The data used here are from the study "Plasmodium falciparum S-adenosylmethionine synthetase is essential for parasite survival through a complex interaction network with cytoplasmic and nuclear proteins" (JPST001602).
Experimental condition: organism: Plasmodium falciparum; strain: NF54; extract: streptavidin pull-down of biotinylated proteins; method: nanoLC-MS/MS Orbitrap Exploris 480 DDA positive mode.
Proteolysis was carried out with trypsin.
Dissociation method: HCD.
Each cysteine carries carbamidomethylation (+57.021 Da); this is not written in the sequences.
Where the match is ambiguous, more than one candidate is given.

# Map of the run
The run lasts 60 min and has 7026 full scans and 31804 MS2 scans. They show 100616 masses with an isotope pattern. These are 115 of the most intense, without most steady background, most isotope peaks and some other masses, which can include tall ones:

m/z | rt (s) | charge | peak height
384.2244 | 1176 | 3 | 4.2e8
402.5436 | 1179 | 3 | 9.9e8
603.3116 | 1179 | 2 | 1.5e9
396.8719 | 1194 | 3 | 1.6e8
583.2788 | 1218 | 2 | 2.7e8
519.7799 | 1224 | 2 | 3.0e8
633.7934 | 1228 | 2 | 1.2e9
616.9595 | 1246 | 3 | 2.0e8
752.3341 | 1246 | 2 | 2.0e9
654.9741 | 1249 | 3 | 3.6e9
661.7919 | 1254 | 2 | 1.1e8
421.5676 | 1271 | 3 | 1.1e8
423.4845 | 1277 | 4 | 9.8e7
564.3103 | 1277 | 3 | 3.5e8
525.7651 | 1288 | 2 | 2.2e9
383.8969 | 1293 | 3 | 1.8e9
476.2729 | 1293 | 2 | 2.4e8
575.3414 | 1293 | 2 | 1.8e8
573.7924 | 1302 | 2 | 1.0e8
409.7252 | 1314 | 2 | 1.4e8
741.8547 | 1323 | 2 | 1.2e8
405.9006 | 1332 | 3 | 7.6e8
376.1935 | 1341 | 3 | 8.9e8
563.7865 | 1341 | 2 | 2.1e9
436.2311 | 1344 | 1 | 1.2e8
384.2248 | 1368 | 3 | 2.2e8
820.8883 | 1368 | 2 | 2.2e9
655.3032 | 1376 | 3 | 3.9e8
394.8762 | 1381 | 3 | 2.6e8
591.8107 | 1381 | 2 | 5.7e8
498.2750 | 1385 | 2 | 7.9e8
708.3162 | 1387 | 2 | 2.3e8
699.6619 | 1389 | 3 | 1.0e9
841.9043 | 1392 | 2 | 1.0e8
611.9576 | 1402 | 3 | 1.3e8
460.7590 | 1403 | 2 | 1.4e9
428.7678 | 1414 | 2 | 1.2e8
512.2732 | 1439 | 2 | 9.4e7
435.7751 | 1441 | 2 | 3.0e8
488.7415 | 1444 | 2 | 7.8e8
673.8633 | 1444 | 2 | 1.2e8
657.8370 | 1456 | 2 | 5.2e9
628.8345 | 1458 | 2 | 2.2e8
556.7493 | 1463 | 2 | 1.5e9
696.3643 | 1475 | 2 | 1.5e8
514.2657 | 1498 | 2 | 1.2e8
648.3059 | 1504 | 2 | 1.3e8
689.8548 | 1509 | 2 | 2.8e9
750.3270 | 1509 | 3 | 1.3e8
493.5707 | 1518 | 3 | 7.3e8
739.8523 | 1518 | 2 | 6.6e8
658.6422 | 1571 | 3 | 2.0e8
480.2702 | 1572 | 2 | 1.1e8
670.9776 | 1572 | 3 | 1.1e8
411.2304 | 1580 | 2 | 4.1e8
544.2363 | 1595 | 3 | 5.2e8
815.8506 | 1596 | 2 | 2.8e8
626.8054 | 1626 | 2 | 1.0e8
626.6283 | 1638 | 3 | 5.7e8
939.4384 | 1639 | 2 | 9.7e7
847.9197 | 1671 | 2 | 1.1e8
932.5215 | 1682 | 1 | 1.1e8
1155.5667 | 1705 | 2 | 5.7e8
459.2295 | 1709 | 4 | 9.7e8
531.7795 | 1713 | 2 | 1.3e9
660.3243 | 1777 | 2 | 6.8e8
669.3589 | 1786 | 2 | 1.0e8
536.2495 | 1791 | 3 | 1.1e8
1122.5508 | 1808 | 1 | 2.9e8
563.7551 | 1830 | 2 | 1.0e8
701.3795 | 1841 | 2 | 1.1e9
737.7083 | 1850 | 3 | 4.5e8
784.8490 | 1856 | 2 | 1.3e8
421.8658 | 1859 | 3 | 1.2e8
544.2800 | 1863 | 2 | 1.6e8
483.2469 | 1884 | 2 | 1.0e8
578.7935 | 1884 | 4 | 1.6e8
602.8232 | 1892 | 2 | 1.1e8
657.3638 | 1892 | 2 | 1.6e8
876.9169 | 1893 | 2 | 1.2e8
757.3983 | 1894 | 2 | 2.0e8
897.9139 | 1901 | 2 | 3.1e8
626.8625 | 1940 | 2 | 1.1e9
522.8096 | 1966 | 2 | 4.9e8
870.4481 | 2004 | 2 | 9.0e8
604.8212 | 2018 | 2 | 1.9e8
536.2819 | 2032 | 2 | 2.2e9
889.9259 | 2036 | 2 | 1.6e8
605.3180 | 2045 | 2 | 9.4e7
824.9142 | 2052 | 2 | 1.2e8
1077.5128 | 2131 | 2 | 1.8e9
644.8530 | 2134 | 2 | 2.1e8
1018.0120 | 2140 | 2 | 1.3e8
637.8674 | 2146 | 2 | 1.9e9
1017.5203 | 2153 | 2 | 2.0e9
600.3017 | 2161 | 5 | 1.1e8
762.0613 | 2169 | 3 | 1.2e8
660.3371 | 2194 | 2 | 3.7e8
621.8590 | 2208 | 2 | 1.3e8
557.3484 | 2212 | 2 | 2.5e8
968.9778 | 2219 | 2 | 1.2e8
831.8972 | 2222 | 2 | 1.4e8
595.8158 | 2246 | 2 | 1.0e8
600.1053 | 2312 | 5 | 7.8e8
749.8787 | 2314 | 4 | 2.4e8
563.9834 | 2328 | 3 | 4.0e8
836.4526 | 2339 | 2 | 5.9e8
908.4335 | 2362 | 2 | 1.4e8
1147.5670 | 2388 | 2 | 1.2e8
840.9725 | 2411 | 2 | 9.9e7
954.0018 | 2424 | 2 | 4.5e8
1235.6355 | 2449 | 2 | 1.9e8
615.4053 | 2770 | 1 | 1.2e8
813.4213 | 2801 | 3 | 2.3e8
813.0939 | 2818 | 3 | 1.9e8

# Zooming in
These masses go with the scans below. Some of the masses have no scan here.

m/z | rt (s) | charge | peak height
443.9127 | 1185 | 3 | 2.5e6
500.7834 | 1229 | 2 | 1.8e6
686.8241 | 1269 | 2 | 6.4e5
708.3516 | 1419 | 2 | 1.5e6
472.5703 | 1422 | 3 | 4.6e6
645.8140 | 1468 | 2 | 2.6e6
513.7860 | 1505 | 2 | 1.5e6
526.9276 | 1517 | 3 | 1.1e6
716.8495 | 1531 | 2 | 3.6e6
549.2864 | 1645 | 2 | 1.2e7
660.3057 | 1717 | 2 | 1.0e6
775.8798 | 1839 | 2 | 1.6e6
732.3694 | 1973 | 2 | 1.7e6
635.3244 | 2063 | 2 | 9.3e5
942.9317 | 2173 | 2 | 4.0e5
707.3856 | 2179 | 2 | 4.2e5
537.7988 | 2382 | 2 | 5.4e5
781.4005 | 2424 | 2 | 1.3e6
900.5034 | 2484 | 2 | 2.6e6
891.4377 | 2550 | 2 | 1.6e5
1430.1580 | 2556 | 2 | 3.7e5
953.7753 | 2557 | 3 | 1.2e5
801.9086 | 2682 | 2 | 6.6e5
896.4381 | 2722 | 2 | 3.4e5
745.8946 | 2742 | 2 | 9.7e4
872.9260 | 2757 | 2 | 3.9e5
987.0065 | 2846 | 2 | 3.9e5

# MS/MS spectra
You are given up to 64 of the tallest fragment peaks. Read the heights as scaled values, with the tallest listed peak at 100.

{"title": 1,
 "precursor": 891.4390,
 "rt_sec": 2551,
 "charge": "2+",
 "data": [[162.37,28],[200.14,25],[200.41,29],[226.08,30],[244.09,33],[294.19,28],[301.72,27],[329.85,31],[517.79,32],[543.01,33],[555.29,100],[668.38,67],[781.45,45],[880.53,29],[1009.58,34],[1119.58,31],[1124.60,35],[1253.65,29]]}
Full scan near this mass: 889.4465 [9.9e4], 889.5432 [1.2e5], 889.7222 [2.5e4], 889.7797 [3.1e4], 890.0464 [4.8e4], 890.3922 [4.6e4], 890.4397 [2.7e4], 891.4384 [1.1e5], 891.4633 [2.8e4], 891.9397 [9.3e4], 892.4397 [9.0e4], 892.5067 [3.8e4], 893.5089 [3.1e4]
Labelled peaks:
294.19	y2 +FK
555.29	y4 +NF
668.38	y5 +I
781.45	y6 +I
880.53	y7 +V
1009.58	y8 +E
1124.60	y9 +D
1253.65	y10 +E
226.08	EN-H2O internal
244.09	EN internal
Suggested sequence: GDIENEDEVIINFFK, very strong, 99%

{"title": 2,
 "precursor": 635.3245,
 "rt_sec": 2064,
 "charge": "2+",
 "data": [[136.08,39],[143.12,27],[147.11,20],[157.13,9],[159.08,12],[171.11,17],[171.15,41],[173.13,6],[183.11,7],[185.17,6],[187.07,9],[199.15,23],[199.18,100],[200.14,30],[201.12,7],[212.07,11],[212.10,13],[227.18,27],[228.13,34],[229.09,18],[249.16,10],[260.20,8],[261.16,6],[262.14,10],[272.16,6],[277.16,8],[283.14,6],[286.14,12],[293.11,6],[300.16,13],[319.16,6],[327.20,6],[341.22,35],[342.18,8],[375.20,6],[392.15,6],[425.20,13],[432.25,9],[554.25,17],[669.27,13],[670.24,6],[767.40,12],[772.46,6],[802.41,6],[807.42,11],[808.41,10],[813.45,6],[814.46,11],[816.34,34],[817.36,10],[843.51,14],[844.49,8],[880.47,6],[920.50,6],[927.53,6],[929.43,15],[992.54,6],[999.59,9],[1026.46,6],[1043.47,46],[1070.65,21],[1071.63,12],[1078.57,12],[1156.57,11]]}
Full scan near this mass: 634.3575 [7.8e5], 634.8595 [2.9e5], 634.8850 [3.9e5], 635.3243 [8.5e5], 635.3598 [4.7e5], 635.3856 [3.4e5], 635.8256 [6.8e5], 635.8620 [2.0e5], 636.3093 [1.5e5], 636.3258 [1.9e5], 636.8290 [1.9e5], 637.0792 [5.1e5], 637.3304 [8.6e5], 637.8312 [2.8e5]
Labelled peaks:
147.11	y1 +K
262.14	y2 +D
425.20	y3 +Y
554.25	y4 +E
669.27	y5 +D
816.34	y6 +F
929.43	y7 +I
1043.47	y8 +N
227.18	b2 +II
341.22	b3 +N
199.18	a2
200.14	IN-CO internal
228.13	IN internal
261.16	IF internal
293.11	EY internal
375.20	NIF internal
392.15	FDE internal
136.08	imm Y
Suggested sequence: IINIFDEYDK, very strong, 99%

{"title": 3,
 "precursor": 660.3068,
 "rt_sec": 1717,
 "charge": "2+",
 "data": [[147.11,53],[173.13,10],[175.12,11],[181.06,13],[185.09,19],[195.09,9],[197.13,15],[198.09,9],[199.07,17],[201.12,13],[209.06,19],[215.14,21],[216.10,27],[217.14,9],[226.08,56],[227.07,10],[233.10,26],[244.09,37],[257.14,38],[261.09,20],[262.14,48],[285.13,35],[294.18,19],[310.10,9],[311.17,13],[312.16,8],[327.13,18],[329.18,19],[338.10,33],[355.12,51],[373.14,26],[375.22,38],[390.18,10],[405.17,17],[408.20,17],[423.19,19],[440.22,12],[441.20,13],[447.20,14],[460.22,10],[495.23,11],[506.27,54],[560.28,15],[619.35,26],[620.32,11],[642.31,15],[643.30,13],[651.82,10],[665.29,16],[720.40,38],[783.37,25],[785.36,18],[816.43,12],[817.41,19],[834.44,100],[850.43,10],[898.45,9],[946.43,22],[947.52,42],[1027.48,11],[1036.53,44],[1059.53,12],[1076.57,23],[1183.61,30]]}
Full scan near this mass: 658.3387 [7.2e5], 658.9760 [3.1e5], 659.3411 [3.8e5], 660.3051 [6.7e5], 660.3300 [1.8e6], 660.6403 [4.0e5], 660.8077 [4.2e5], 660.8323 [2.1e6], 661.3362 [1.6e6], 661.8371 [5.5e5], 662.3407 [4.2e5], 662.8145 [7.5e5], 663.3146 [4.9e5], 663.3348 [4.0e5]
Labelled peaks:
147.11	y1 +K
783.37	y6
946.43	y7 +Y
1059.53	y8 +I
261.09	b2 +EM
233.10	a2
Suggested sequence: EMIYYENVMK, strong, 90%
Probable second peptide in the scan: HFSVEGQLEFK [z=2] - b2 285.13, y2 294.18, b7 785.36, y7 850.43, b8 898.45, b9 1027.48, y9 1036.53, y10 1183.61

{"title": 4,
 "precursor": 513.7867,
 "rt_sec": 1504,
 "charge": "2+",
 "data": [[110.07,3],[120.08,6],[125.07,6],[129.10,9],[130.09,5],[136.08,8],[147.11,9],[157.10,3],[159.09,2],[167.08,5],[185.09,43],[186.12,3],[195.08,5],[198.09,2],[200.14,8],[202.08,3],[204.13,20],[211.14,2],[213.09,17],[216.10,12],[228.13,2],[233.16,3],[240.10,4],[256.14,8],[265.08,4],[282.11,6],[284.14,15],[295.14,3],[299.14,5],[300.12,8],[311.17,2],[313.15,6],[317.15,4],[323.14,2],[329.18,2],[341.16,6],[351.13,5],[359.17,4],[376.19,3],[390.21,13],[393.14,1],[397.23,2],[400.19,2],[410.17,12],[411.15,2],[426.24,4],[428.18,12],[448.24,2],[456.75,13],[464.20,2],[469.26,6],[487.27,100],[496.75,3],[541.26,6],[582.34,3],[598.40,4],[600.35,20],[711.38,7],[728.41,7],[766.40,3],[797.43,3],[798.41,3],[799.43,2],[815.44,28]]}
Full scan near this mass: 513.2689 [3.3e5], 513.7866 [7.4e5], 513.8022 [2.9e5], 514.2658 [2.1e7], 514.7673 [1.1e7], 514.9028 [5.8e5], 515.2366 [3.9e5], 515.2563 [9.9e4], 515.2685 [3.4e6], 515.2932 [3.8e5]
Labelled peaks:
147.11	y1 +K
799.43	y6
228.13	b2 +NI
129.10	y1-H2O
130.09	y1-NH3
200.14	a2
136.08	imm Y
Suggested sequence: NIIVYNYK, moderate, 75%; else anything else, very weak, 25%

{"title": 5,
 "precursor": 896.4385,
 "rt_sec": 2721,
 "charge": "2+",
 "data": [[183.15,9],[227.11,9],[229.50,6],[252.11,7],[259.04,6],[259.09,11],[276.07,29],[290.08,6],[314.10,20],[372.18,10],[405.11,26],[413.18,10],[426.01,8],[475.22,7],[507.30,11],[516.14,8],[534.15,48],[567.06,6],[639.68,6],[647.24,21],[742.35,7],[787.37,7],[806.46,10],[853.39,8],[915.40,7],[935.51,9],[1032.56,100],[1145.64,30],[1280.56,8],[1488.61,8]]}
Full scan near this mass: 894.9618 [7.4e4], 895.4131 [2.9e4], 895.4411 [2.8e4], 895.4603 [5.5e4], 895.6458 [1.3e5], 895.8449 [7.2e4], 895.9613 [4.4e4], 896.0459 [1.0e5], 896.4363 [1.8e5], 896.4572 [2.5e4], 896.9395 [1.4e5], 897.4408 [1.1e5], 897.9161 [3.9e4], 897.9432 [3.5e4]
Labelled peaks:
507.30	y4
806.46	y6 +WL
935.51	y7 +E
1032.56	y8 +P
1145.64	y9 +I
276.07	b2 +DC
405.11	b3 +E
534.15	b4 +E
647.24	b5 +I
516.14	b4-H2O
227.11	PE internal
259.09	EE internal
290.08	CE internal
372.18	EEI internal
413.18	PEW internal
Suggested sequence: DCEEIIPEWLNFVK, very strong, 99%

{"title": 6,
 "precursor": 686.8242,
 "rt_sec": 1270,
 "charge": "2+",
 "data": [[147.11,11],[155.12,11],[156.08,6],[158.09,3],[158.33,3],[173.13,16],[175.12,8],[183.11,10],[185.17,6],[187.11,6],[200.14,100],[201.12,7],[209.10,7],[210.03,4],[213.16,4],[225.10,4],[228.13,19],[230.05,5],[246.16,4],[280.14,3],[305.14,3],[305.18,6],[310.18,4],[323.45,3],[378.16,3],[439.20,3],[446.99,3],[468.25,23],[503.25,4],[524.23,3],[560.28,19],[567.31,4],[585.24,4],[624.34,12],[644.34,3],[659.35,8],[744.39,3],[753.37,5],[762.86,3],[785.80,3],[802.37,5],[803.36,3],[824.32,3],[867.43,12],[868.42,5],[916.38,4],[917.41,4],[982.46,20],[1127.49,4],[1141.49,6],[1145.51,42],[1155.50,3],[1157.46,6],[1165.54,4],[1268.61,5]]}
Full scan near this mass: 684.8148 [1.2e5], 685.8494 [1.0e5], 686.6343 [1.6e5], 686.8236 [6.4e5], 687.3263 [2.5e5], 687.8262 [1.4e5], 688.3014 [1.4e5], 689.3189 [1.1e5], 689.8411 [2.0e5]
Labelled peaks:
147.11	y1 +K
305.18	y3 +GT
468.25	y4 +Y
567.31	y5 +V
624.34	y6 +G
753.37	y7 +E
867.43	y8 +N
982.46	y9 +D
1145.51	y10 +Y
228.13	b2 +NI
1127.49	y10-H2O
200.14	a2
Suggested sequence: NIYDNEGVYGTK, very strong, 99%

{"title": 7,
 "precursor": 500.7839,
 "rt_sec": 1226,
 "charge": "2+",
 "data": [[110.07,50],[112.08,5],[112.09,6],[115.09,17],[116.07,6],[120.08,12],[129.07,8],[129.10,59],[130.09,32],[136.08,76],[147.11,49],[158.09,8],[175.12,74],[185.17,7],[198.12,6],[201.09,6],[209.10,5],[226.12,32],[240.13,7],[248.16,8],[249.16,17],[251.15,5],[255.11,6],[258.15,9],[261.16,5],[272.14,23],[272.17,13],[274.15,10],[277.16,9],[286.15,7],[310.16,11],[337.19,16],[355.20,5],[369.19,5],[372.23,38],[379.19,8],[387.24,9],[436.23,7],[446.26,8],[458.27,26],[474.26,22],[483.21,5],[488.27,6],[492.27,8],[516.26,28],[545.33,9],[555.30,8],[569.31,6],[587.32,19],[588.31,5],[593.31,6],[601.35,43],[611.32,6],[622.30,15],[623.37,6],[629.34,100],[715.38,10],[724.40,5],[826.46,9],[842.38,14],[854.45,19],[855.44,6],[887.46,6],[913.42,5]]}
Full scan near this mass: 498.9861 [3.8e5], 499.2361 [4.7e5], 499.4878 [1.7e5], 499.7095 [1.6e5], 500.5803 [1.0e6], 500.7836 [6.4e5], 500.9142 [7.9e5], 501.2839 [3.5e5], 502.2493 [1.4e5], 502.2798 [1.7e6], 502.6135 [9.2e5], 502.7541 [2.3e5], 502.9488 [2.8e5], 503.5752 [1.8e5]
Labelled peaks:
147.11	y1 +K
372.23	y3 +PQ
272.14	b2 +RD
369.19	b3 +P
516.26	b4 +F
629.34	b5 +L
854.45	b7 +PQ
129.10	y1-H2O
130.09	y1-NH3
258.15	y2-NH3
355.20	y3-NH3
826.46	y7-H2O
255.11	b2-NH3
601.35	a5
492.27	p-NH3(2+)
112.09	imm R-NH3
120.08	imm F
Suggested sequence: RDPFLPQK, very strong, 99%

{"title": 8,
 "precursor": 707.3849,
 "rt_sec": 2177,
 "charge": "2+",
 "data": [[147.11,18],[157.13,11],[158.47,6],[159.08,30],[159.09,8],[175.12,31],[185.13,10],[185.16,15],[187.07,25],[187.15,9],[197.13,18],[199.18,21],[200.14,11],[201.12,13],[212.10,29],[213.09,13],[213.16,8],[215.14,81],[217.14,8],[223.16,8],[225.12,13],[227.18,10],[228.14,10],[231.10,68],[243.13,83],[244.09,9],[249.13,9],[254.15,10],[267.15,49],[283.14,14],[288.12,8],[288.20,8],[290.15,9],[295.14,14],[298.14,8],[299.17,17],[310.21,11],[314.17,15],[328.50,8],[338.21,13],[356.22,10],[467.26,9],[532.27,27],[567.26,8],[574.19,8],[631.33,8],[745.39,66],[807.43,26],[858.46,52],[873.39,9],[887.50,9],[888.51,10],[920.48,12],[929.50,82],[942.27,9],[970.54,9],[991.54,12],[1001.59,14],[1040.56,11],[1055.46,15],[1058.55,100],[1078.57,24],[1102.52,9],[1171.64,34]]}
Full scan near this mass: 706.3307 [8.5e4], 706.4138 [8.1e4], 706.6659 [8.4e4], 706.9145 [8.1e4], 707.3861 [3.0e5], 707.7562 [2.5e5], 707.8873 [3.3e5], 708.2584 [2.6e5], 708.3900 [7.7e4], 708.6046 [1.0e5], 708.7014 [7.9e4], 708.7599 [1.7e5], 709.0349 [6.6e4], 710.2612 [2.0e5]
Labelled peaks:
175.12	y1 +R
290.15	y2 +D
532.27	y4 +LE
745.39	y6 +NV
858.46	y7 +I
929.50	y8 +A
1058.55	y9 +E
1171.64	y10 +I
243.13	b2 +EL
356.22	b3 +I
225.12	b2-H2O
338.21	b3-H2O
467.26	b4-H2O
215.14	a2
157.13	AI-CO internal
185.13	AI internal
185.16	VL-CO internal
199.18	LI-CO internal
200.14	IN-CO internal
213.16	VL internal
227.18	LI internal
228.14	IN internal
299.17	AIN internal
314.17	IEA internal
Suggested sequence: ELIEAINVLEDR, very strong, 99%

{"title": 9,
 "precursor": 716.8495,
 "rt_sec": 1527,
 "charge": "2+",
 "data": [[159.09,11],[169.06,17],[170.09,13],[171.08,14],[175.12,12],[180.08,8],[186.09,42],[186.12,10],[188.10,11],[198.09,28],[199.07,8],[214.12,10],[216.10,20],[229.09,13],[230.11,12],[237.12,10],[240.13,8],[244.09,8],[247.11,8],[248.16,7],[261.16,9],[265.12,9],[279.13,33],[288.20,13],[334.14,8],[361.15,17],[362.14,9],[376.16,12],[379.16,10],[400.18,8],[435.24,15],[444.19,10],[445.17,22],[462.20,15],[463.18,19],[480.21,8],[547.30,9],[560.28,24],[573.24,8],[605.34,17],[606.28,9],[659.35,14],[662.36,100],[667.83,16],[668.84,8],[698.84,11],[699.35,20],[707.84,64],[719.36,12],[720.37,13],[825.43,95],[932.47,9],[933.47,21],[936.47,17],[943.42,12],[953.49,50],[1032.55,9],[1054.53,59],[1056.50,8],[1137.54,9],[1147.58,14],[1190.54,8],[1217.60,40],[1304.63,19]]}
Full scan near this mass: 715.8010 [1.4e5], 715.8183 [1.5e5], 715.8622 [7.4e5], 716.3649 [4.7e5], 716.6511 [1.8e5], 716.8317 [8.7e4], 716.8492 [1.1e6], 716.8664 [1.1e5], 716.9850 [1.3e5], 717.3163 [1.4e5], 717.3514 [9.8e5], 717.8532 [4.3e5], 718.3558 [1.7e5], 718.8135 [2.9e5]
Labelled peaks:
279.13	y2 +PY
605.34	y5 +GLR
662.36	y6 +G
825.43	y7 +Y
953.49	y8 +Q
1054.53	y9 +T
1217.60	y10 +Y
1304.63	y11 +S
216.10	b2 +QS
379.16	b3 +Y
480.21	b4 +T
936.47	y8-NH3
198.09	b2-H2O
199.07	b2-NH3
361.15	b3-H2O
362.14	b3-NH3
462.20	b4-H2O
463.18	b4-NH3
1137.54	b10-NH3
188.10	a2
707.84	p-H2O(2+)
230.11	TQ internal
237.12	YT-CO internal
247.11	YT-H2O internal
265.12	YT internal
Suggested sequence: QSYTQYGGLRPY, very strong, 99%

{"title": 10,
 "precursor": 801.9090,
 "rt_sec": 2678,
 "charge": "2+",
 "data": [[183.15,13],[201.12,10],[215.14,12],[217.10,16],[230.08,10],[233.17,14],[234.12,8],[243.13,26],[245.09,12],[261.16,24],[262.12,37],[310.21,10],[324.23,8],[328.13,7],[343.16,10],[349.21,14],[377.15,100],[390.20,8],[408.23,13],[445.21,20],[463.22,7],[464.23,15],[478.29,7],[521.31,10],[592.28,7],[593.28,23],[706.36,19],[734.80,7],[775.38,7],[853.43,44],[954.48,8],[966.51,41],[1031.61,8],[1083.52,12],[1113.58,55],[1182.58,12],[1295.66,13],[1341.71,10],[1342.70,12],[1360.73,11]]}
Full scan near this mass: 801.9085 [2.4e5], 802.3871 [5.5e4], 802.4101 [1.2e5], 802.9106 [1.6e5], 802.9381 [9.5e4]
Labelled peaks:
349.21	y3 +TTK
464.23	y4 +D
593.28	y5 +E
706.36	y6 +I
853.43	y7 +F
966.51	y8 +L
1113.58	y9 +F
262.12	b2 +FN
377.15	b3 +D
245.09	b2-NH3
234.12	a2
215.14	IE-CO internal
230.08	ND internal
233.17	IF-CO internal
243.13	IE internal
261.16	IF internal
343.16	NDI internal
390.20	FIE internal
408.23	FLF internal
521.31	IFLF internal
Suggested sequence: FNDIFLFIEDTTK, very strong, 99%

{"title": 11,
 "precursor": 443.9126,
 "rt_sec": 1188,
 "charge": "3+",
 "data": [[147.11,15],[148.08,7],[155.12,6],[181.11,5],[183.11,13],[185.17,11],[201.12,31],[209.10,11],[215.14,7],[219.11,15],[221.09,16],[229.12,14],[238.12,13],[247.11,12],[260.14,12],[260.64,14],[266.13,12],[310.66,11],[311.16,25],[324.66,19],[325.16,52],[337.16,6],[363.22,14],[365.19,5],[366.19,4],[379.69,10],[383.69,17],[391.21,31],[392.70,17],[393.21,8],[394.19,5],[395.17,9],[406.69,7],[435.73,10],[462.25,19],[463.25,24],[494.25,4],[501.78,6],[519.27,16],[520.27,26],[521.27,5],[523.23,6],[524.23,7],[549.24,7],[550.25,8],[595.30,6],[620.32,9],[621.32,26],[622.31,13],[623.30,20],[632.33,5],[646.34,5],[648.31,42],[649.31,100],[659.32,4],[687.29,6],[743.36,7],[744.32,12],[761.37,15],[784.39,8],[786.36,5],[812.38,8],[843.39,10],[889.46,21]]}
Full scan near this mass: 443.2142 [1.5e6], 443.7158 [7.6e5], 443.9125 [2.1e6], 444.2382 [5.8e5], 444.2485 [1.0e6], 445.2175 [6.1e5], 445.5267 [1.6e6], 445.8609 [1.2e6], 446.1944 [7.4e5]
Labelled peaks:
147.11	y1 +K
632.33	y5
761.37	y6 +E
889.46	y7 +K
501.78	y8(2+) +I
229.12	b2 +VE
743.36	y6-H2O
201.12	a2
Suggested sequence: VEVIKEEENIK, strong, 90%

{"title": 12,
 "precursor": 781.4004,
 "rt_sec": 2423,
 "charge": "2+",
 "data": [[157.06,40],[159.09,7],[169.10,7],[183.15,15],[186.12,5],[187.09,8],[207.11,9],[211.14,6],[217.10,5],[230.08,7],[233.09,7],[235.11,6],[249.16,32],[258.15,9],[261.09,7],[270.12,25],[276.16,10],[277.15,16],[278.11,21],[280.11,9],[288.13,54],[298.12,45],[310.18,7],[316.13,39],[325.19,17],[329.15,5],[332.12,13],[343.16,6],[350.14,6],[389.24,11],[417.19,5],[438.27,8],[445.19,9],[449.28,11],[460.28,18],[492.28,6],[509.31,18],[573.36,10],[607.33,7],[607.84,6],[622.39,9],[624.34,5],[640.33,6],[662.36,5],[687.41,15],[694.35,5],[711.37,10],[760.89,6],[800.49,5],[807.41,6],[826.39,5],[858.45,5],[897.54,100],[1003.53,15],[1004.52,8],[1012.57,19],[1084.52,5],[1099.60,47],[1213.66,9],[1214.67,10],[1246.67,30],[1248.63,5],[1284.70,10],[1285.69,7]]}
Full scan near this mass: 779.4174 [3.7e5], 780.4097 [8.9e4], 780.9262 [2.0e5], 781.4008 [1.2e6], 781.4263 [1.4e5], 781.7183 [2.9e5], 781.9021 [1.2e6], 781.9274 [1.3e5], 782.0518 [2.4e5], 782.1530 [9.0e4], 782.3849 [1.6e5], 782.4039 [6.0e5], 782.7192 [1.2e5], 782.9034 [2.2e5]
Labelled peaks:
276.16	y2 +EK
389.24	y3 +I
460.28	y4 +A
573.36	y5 +L
687.41	y6 +N
800.49	y7 +L
897.54	y8 +P
449.28	y8(2+)
1012.57	y9 +D
1099.60	y10 +S
1246.67	y11 +F
316.13	b2 +EW
258.15	y2-H2O
298.12	b2-H2O
445.19	b3-H2O
1084.52	b9-H2O
288.13	a2
183.15	PL-CO internal
207.11	FS-CO internal
211.14	PL internal
217.10	FS-H2O internal
235.11	FS internal
325.19	PLN internal
332.12	FSD-H2O internal
350.14	FSD internal
438.27	PLNL internal
509.31	PLNLA internal
622.39	PLNLAI internal
159.09	imm W
Suggested sequence: EWFSDPLNLAIEK, very strong, 99%

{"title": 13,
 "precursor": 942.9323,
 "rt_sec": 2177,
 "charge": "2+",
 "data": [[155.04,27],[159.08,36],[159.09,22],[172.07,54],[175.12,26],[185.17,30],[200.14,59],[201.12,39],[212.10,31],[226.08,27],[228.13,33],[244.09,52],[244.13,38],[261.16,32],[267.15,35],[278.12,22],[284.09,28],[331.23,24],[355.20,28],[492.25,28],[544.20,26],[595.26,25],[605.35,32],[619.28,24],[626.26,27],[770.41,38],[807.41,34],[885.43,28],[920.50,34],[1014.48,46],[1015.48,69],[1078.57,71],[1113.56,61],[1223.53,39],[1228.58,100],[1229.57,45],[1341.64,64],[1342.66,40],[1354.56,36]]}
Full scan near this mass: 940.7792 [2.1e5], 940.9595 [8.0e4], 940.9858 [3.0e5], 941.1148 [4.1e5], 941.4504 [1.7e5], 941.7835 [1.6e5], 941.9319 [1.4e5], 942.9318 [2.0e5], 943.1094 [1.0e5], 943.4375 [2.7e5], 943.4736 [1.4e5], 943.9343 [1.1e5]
Labelled peaks:
331.23	y3 +AIK
770.41	y6 +FYE
885.43	y7 +D
1014.48	y8 +E
1113.56	y9 +V
1228.58	y10 +D
1341.64	y11 +L
172.07	b2 +GN
544.20	b5 +ENE
155.04	b2-NH3
284.09	b3-NH3
Suggested sequence: GNENELDVEDFYEAIK, very strong, 99%

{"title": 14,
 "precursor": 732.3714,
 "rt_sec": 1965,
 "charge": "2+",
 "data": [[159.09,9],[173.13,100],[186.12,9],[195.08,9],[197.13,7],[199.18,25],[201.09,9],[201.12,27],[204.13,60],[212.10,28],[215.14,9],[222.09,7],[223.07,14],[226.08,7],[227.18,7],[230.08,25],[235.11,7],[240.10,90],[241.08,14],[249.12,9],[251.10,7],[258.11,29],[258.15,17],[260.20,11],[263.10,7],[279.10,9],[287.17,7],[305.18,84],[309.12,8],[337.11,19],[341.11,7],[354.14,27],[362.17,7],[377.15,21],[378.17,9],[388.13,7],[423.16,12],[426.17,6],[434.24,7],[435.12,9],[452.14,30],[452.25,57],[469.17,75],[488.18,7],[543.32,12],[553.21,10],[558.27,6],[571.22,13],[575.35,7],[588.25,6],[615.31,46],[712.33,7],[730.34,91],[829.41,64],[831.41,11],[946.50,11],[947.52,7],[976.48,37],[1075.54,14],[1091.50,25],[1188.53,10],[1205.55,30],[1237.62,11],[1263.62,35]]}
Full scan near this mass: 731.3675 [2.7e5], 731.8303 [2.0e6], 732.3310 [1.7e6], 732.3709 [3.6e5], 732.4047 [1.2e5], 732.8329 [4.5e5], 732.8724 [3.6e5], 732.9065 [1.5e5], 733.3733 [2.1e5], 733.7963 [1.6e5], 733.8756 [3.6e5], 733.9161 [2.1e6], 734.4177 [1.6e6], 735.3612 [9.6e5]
Labelled peaks:
260.20	y2 +IK
575.35	y5 +SLD
946.50	y8 +EEL
1075.54	y9 +E
1263.62	y11 +GM
201.12	b2 +TV
258.15	b3 +G
173.13	a2
Suggested sequence: TVGMEEELSLDIK, moderate, 70%; else anything else, very weak, 30%

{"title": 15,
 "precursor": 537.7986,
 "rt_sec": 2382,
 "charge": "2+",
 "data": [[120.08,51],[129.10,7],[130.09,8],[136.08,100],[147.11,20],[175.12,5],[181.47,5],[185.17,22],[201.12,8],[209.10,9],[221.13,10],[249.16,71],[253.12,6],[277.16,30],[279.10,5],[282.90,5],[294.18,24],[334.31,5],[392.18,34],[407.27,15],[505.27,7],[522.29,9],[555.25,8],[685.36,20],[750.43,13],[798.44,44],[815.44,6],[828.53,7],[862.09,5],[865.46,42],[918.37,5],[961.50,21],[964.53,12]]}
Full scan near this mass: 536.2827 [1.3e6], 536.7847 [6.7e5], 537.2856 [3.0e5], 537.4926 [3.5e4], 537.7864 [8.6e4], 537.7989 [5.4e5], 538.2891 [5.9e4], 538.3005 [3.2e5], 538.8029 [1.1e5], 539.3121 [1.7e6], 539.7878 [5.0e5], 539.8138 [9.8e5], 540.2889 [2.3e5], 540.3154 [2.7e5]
Labelled peaks:
147.11	y1 +K
294.18	y2 +F
407.27	y3 +L
522.29	y4 +D
685.36	y5 +Y
798.44	y6 +L
961.50	y7 +Y
277.16	b2 +IY
129.10	y1-H2O
130.09	y1-NH3
505.27	y4-NH3
249.16	a2
279.10	YD internal
392.18	LYD internal
555.25	YLYD internal
120.08	imm F
136.08	imm Y
Suggested sequence: IYLYDLFK, very strong, 99%

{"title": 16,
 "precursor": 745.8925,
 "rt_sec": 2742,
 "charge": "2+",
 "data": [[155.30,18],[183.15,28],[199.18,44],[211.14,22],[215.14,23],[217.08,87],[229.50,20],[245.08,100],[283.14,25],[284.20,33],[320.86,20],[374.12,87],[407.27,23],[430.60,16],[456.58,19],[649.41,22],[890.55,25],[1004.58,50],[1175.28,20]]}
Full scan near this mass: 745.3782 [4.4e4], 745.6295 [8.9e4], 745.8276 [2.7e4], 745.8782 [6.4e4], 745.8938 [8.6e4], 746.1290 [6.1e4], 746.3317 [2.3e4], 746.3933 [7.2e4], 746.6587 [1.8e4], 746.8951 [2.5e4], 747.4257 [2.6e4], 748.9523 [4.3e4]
Labelled peaks:
407.27	y3 +FLK
1004.58	y8
245.08	b2 +DE
374.12	b3 +E
217.08	a2
Suggested sequence: DEEINEILQFLK, strong, 90%

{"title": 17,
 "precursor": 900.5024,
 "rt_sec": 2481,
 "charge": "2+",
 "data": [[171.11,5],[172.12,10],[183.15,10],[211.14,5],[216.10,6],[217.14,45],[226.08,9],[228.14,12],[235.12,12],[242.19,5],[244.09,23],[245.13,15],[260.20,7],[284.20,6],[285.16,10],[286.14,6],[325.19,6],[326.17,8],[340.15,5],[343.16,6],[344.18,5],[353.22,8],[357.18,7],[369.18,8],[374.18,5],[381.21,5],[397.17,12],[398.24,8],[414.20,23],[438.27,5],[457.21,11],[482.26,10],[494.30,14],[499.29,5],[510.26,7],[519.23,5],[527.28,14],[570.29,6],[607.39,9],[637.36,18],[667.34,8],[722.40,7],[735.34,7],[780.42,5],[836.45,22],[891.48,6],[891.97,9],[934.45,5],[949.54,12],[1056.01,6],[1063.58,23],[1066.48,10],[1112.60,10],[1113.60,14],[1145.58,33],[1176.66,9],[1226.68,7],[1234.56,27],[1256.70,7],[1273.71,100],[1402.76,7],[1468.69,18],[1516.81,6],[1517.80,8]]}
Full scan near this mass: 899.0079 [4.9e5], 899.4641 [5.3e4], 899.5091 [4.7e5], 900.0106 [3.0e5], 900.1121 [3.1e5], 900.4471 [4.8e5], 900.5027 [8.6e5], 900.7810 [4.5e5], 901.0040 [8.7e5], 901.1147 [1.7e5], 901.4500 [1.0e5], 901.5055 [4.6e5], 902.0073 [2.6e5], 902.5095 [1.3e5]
Labelled peaks:
260.20	y2 +IK
494.30	y4 +SF
607.39	y5 +I
722.40	y6 +D
836.45	y7 +N
949.54	y8 +I
1063.58	y9 +N
1176.66	y10 +I
1273.71	y11 +P
637.36	y11(2+)
1402.76	y12 +E
1516.81	y13 +N
171.11	b2 +LG
284.20	b3 +I
398.24	b4 +N
527.28	b5 +E
242.19	y2-H2O
1256.70	y11-NH3
381.21	b4-NH3
510.26	b5-NH3
499.29	a5
285.16	GIN internal
325.19	PIN internal
343.16	IND internal
357.18	INE internal
414.20	GINE internal
438.27	PINI internal
457.21	NIND internal
667.34	PININD internal
1517.80	y13 13C
Suggested sequence: LGINEPININDISFIK, very strong, 99%

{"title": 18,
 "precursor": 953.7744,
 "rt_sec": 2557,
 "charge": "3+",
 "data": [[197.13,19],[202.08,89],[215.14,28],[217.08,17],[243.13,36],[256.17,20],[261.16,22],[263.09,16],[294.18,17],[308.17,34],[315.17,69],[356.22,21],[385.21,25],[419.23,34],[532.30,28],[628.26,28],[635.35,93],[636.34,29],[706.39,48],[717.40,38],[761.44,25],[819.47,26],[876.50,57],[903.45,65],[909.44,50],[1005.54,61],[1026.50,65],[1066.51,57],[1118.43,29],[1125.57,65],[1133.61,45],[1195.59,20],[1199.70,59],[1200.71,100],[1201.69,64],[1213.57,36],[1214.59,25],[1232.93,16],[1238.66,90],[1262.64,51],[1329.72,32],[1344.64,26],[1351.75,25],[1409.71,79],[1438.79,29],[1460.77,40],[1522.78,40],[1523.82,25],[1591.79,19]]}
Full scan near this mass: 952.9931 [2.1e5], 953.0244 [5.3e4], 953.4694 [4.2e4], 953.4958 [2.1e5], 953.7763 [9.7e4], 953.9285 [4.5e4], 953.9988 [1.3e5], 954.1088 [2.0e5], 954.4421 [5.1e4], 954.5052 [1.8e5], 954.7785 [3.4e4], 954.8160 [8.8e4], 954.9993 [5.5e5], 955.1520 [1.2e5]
Labelled peaks:
261.16	y2 +NK
419.23	y4 +GT
532.30	y5 +I
717.40	y7 +GQ
903.45	y9 +GE
1066.51	y10 +Y
1213.57	y11 +F
1344.64	y12 +M
217.08	b2 +SE
1118.43	b10
1195.59	y11-H2O
628.26	b6-H2O
Suggested sequence: SENDSIELDDVANLMFYGEGQIGTNK, strong, 90%

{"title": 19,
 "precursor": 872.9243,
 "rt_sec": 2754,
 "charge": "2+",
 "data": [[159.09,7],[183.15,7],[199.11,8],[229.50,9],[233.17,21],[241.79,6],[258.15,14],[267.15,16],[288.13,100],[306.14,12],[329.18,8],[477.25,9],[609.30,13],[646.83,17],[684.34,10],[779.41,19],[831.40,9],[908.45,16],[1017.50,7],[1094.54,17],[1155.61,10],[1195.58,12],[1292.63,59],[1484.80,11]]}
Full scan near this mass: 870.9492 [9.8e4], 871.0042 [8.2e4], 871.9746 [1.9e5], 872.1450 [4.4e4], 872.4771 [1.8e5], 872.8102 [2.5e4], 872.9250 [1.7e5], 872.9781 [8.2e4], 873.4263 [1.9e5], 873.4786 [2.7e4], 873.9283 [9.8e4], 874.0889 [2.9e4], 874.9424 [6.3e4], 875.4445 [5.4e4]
Labelled peaks:
609.30	y4
779.41	y6 +GL
908.45	y7 +E
1094.54	y8 +W
1195.58	y9 +T
1292.63	y10 +P
646.83	y10(2+)
306.14	b3 +GTF
258.15	y2-H2O
288.13	b3-H2O
199.11	PT internal
684.34	PTWEGL internal
159.09	imm W
Suggested sequence: GTFFPTWEGLFWEK, very strong, 99%

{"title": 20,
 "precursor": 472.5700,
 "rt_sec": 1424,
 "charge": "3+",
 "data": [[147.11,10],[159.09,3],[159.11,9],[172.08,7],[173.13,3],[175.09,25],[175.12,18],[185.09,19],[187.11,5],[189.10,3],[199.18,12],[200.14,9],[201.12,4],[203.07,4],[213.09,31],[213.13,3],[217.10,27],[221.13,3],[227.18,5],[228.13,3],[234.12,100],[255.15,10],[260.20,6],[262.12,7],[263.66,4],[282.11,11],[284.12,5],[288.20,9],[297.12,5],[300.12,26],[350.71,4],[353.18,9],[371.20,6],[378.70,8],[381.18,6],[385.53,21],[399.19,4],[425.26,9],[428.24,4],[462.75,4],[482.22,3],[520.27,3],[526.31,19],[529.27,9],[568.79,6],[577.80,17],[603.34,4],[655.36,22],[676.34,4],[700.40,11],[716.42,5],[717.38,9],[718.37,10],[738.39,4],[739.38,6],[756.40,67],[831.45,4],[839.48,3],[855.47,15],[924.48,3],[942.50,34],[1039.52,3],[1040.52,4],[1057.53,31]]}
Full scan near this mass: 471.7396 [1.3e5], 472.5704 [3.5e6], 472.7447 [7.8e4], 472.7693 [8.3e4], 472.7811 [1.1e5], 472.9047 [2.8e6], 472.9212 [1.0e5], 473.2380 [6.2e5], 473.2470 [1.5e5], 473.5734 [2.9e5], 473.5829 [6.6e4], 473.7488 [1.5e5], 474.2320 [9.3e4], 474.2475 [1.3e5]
Labelled peaks:
175.12	y1 +R
288.20	y2 +L
425.26	y3 +H
213.13	y3(2+)
526.31	y4 +T
263.66	y4(2+)
655.36	y5 +E
756.40	y6 +T
378.70	y6(2+)
855.47	y7 +V
428.24	y7(2+)
942.50	y8 +S
1057.53	y9 +D
529.27	y9(2+)
353.18	y9(3+)
577.80	y10(2+) +P
385.53	y10(3+)
262.12	b2 +NF
255.15	y4-NH3(2+)
738.39	y6-H2O
739.38	y6-NH3
924.48	y8-H2O
462.75	y8-H2O(2+)
1039.52	y9-H2O
520.27	y9-H2O(2+)
568.79	y10-H2O(2+)
234.12	a2
159.11	SV-CO internal
173.13	VT-CO internal
185.09	PD-CO internal
187.11	SV internal
201.12	VT internal
203.07	DS internal
213.09	PD internal
282.11	PDS-H2O internal
300.12	PDS internal
399.19	PDSV internal
Suggested sequence: NFPDSVTETHLR, very strong, 99%

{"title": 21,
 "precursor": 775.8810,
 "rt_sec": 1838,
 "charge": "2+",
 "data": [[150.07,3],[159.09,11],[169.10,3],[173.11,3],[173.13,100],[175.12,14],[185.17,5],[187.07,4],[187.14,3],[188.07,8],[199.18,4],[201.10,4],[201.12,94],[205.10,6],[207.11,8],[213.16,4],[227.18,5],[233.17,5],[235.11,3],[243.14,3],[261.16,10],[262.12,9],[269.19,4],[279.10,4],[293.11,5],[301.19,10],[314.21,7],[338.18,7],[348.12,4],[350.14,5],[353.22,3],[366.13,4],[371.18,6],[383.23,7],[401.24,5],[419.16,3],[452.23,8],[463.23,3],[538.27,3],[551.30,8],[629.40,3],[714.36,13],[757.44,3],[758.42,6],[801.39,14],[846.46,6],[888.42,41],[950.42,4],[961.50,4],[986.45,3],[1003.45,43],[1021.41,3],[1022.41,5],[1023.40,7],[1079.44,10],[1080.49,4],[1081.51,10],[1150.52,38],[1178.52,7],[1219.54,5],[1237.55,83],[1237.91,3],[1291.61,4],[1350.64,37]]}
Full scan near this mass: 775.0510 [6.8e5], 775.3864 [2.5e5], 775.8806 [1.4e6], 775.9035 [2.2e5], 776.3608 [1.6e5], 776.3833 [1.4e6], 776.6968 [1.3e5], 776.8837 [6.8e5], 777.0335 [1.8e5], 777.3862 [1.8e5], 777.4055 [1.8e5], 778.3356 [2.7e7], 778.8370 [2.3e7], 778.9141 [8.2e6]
Labelled peaks:
175.12	y1 +R
338.18	y2 +Y
452.23	y3 +N
551.30	y4 +V
714.36	y5 +Y
801.39	y6 +S
888.42	y7 +S
1003.45	y8 +D
1150.52	y9 +F
1237.55	y10 +S
1350.64	y11 +I
201.12	b2 +TV
314.21	b3 +I
401.24	b4 +S
1219.54	y10-H2O
383.23	b4-H2O
173.13	a2
185.17	VI-CO internal
207.11	SF-CO internal
213.16	VI internal
235.11	SF internal
350.14	SFD internal
Suggested sequence: TVISFDSSYVNYR, very strong, 99%

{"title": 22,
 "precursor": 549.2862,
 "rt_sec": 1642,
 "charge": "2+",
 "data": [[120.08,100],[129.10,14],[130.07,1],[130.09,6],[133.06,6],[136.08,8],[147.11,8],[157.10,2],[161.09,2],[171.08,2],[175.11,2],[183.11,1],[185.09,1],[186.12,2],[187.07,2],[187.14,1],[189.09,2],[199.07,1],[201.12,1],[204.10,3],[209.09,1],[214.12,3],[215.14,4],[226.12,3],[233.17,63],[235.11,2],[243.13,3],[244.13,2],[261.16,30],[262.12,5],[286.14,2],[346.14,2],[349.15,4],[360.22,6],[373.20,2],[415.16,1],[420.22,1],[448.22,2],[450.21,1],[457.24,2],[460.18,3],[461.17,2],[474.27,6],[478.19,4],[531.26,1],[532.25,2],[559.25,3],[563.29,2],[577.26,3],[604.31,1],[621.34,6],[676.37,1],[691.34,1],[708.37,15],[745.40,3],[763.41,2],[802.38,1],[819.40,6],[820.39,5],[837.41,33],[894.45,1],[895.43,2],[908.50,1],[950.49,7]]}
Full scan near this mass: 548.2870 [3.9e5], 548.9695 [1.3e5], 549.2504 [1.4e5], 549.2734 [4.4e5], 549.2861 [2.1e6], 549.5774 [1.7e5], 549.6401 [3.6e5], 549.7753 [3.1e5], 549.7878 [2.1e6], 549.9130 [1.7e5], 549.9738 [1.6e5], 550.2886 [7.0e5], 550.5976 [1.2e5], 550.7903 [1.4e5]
Labelled peaks:
147.11	y1 +K
360.22	y3 +VN
474.27	y4 +N
621.34	y5 +F
708.37	y6 +S
950.49	y8 +LE
261.16	b2 +FL
837.41	b7
129.10	y1-H2O
130.09	y1-NH3
244.13	y2-NH3
457.24	y4-NH3
604.31	y5-NH3
691.34	y6-NH3
819.40	b7-H2O
820.39	b7-NH3
233.17	a2
186.12	NV-CO internal
214.12	NV internal
215.14	LE-CO internal
235.11	SF internal
243.13	LE internal
262.12	FN internal
349.15	SFN internal
448.22	SFNV internal
478.19	ESFN internal
120.08	imm F
Suggested sequence: FLESFNVNK, very strong, 99%

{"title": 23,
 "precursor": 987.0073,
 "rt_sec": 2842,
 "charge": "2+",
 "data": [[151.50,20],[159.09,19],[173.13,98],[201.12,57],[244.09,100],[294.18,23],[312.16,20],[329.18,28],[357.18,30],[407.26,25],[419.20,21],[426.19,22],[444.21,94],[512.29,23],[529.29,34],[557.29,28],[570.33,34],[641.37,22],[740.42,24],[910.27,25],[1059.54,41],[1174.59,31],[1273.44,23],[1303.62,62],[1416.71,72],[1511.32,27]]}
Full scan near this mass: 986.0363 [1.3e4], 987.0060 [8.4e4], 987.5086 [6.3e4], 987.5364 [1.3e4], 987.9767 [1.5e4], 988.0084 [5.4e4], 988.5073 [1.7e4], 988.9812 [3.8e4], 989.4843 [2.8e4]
Labelled peaks:
294.18	y2 +FK
407.26	y3 +I
570.33	y4 +Y
641.37	y5 +A
740.42	y6 +V
1059.54	y9 +GFD
1174.59	y10 +D
1303.62	y11 +E
1416.71	y12 +I
201.12	b2 +TV
329.18	b3 +Q
444.21	b4 +D
557.29	b5 +I
312.16	b3-NH3
426.19	b4-H2O
173.13	a2
244.09	QD internal
357.18	QDI internal
Suggested sequence: TVQDIIEDGFDVAYIFK, strong, 90%

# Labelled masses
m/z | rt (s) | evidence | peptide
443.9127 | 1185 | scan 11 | VEVIKEEENIK
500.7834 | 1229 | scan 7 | RDPFLPQK
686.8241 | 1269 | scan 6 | NIYDNEGVYGTK
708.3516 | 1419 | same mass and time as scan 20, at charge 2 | NFPDSVTETHLR
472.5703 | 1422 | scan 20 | NFPDSVTETHLR
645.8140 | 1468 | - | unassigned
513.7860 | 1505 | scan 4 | NIIVYNYK (uncertain)
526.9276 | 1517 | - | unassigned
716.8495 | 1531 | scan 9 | QSYTQYGGLRPY
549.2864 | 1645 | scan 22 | FLESFNVNK
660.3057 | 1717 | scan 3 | EMIYYENVMK
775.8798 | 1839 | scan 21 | TVISFDSSYVNYR
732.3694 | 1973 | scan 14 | TVGMEEELSLDIK (uncertain)
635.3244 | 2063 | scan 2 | IINIFDEYDK
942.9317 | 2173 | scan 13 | GNENELDVEDFYEAIK
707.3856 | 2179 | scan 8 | ELIEAINVLEDR
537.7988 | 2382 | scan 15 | IYLYDLFK
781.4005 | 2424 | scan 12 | EWFSDPLNLAIEK
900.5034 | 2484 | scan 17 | LGINEPININDISFIK
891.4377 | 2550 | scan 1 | GDIENEDEVIINFFK
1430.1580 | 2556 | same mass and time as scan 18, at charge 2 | SENDSIELDDVANLMFYGEGQIGTNK
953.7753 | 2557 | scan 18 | SENDSIELDDVANLMFYGEGQIGTNK
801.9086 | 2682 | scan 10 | FNDIFLFIEDTTK
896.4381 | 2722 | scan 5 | DCEEIIPEWLNFVK
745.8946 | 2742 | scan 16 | DEEINEILQFLK
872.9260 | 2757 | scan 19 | GTFFPTWEGLFWEK
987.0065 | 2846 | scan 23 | TVQDIIEDGFDVAYIFK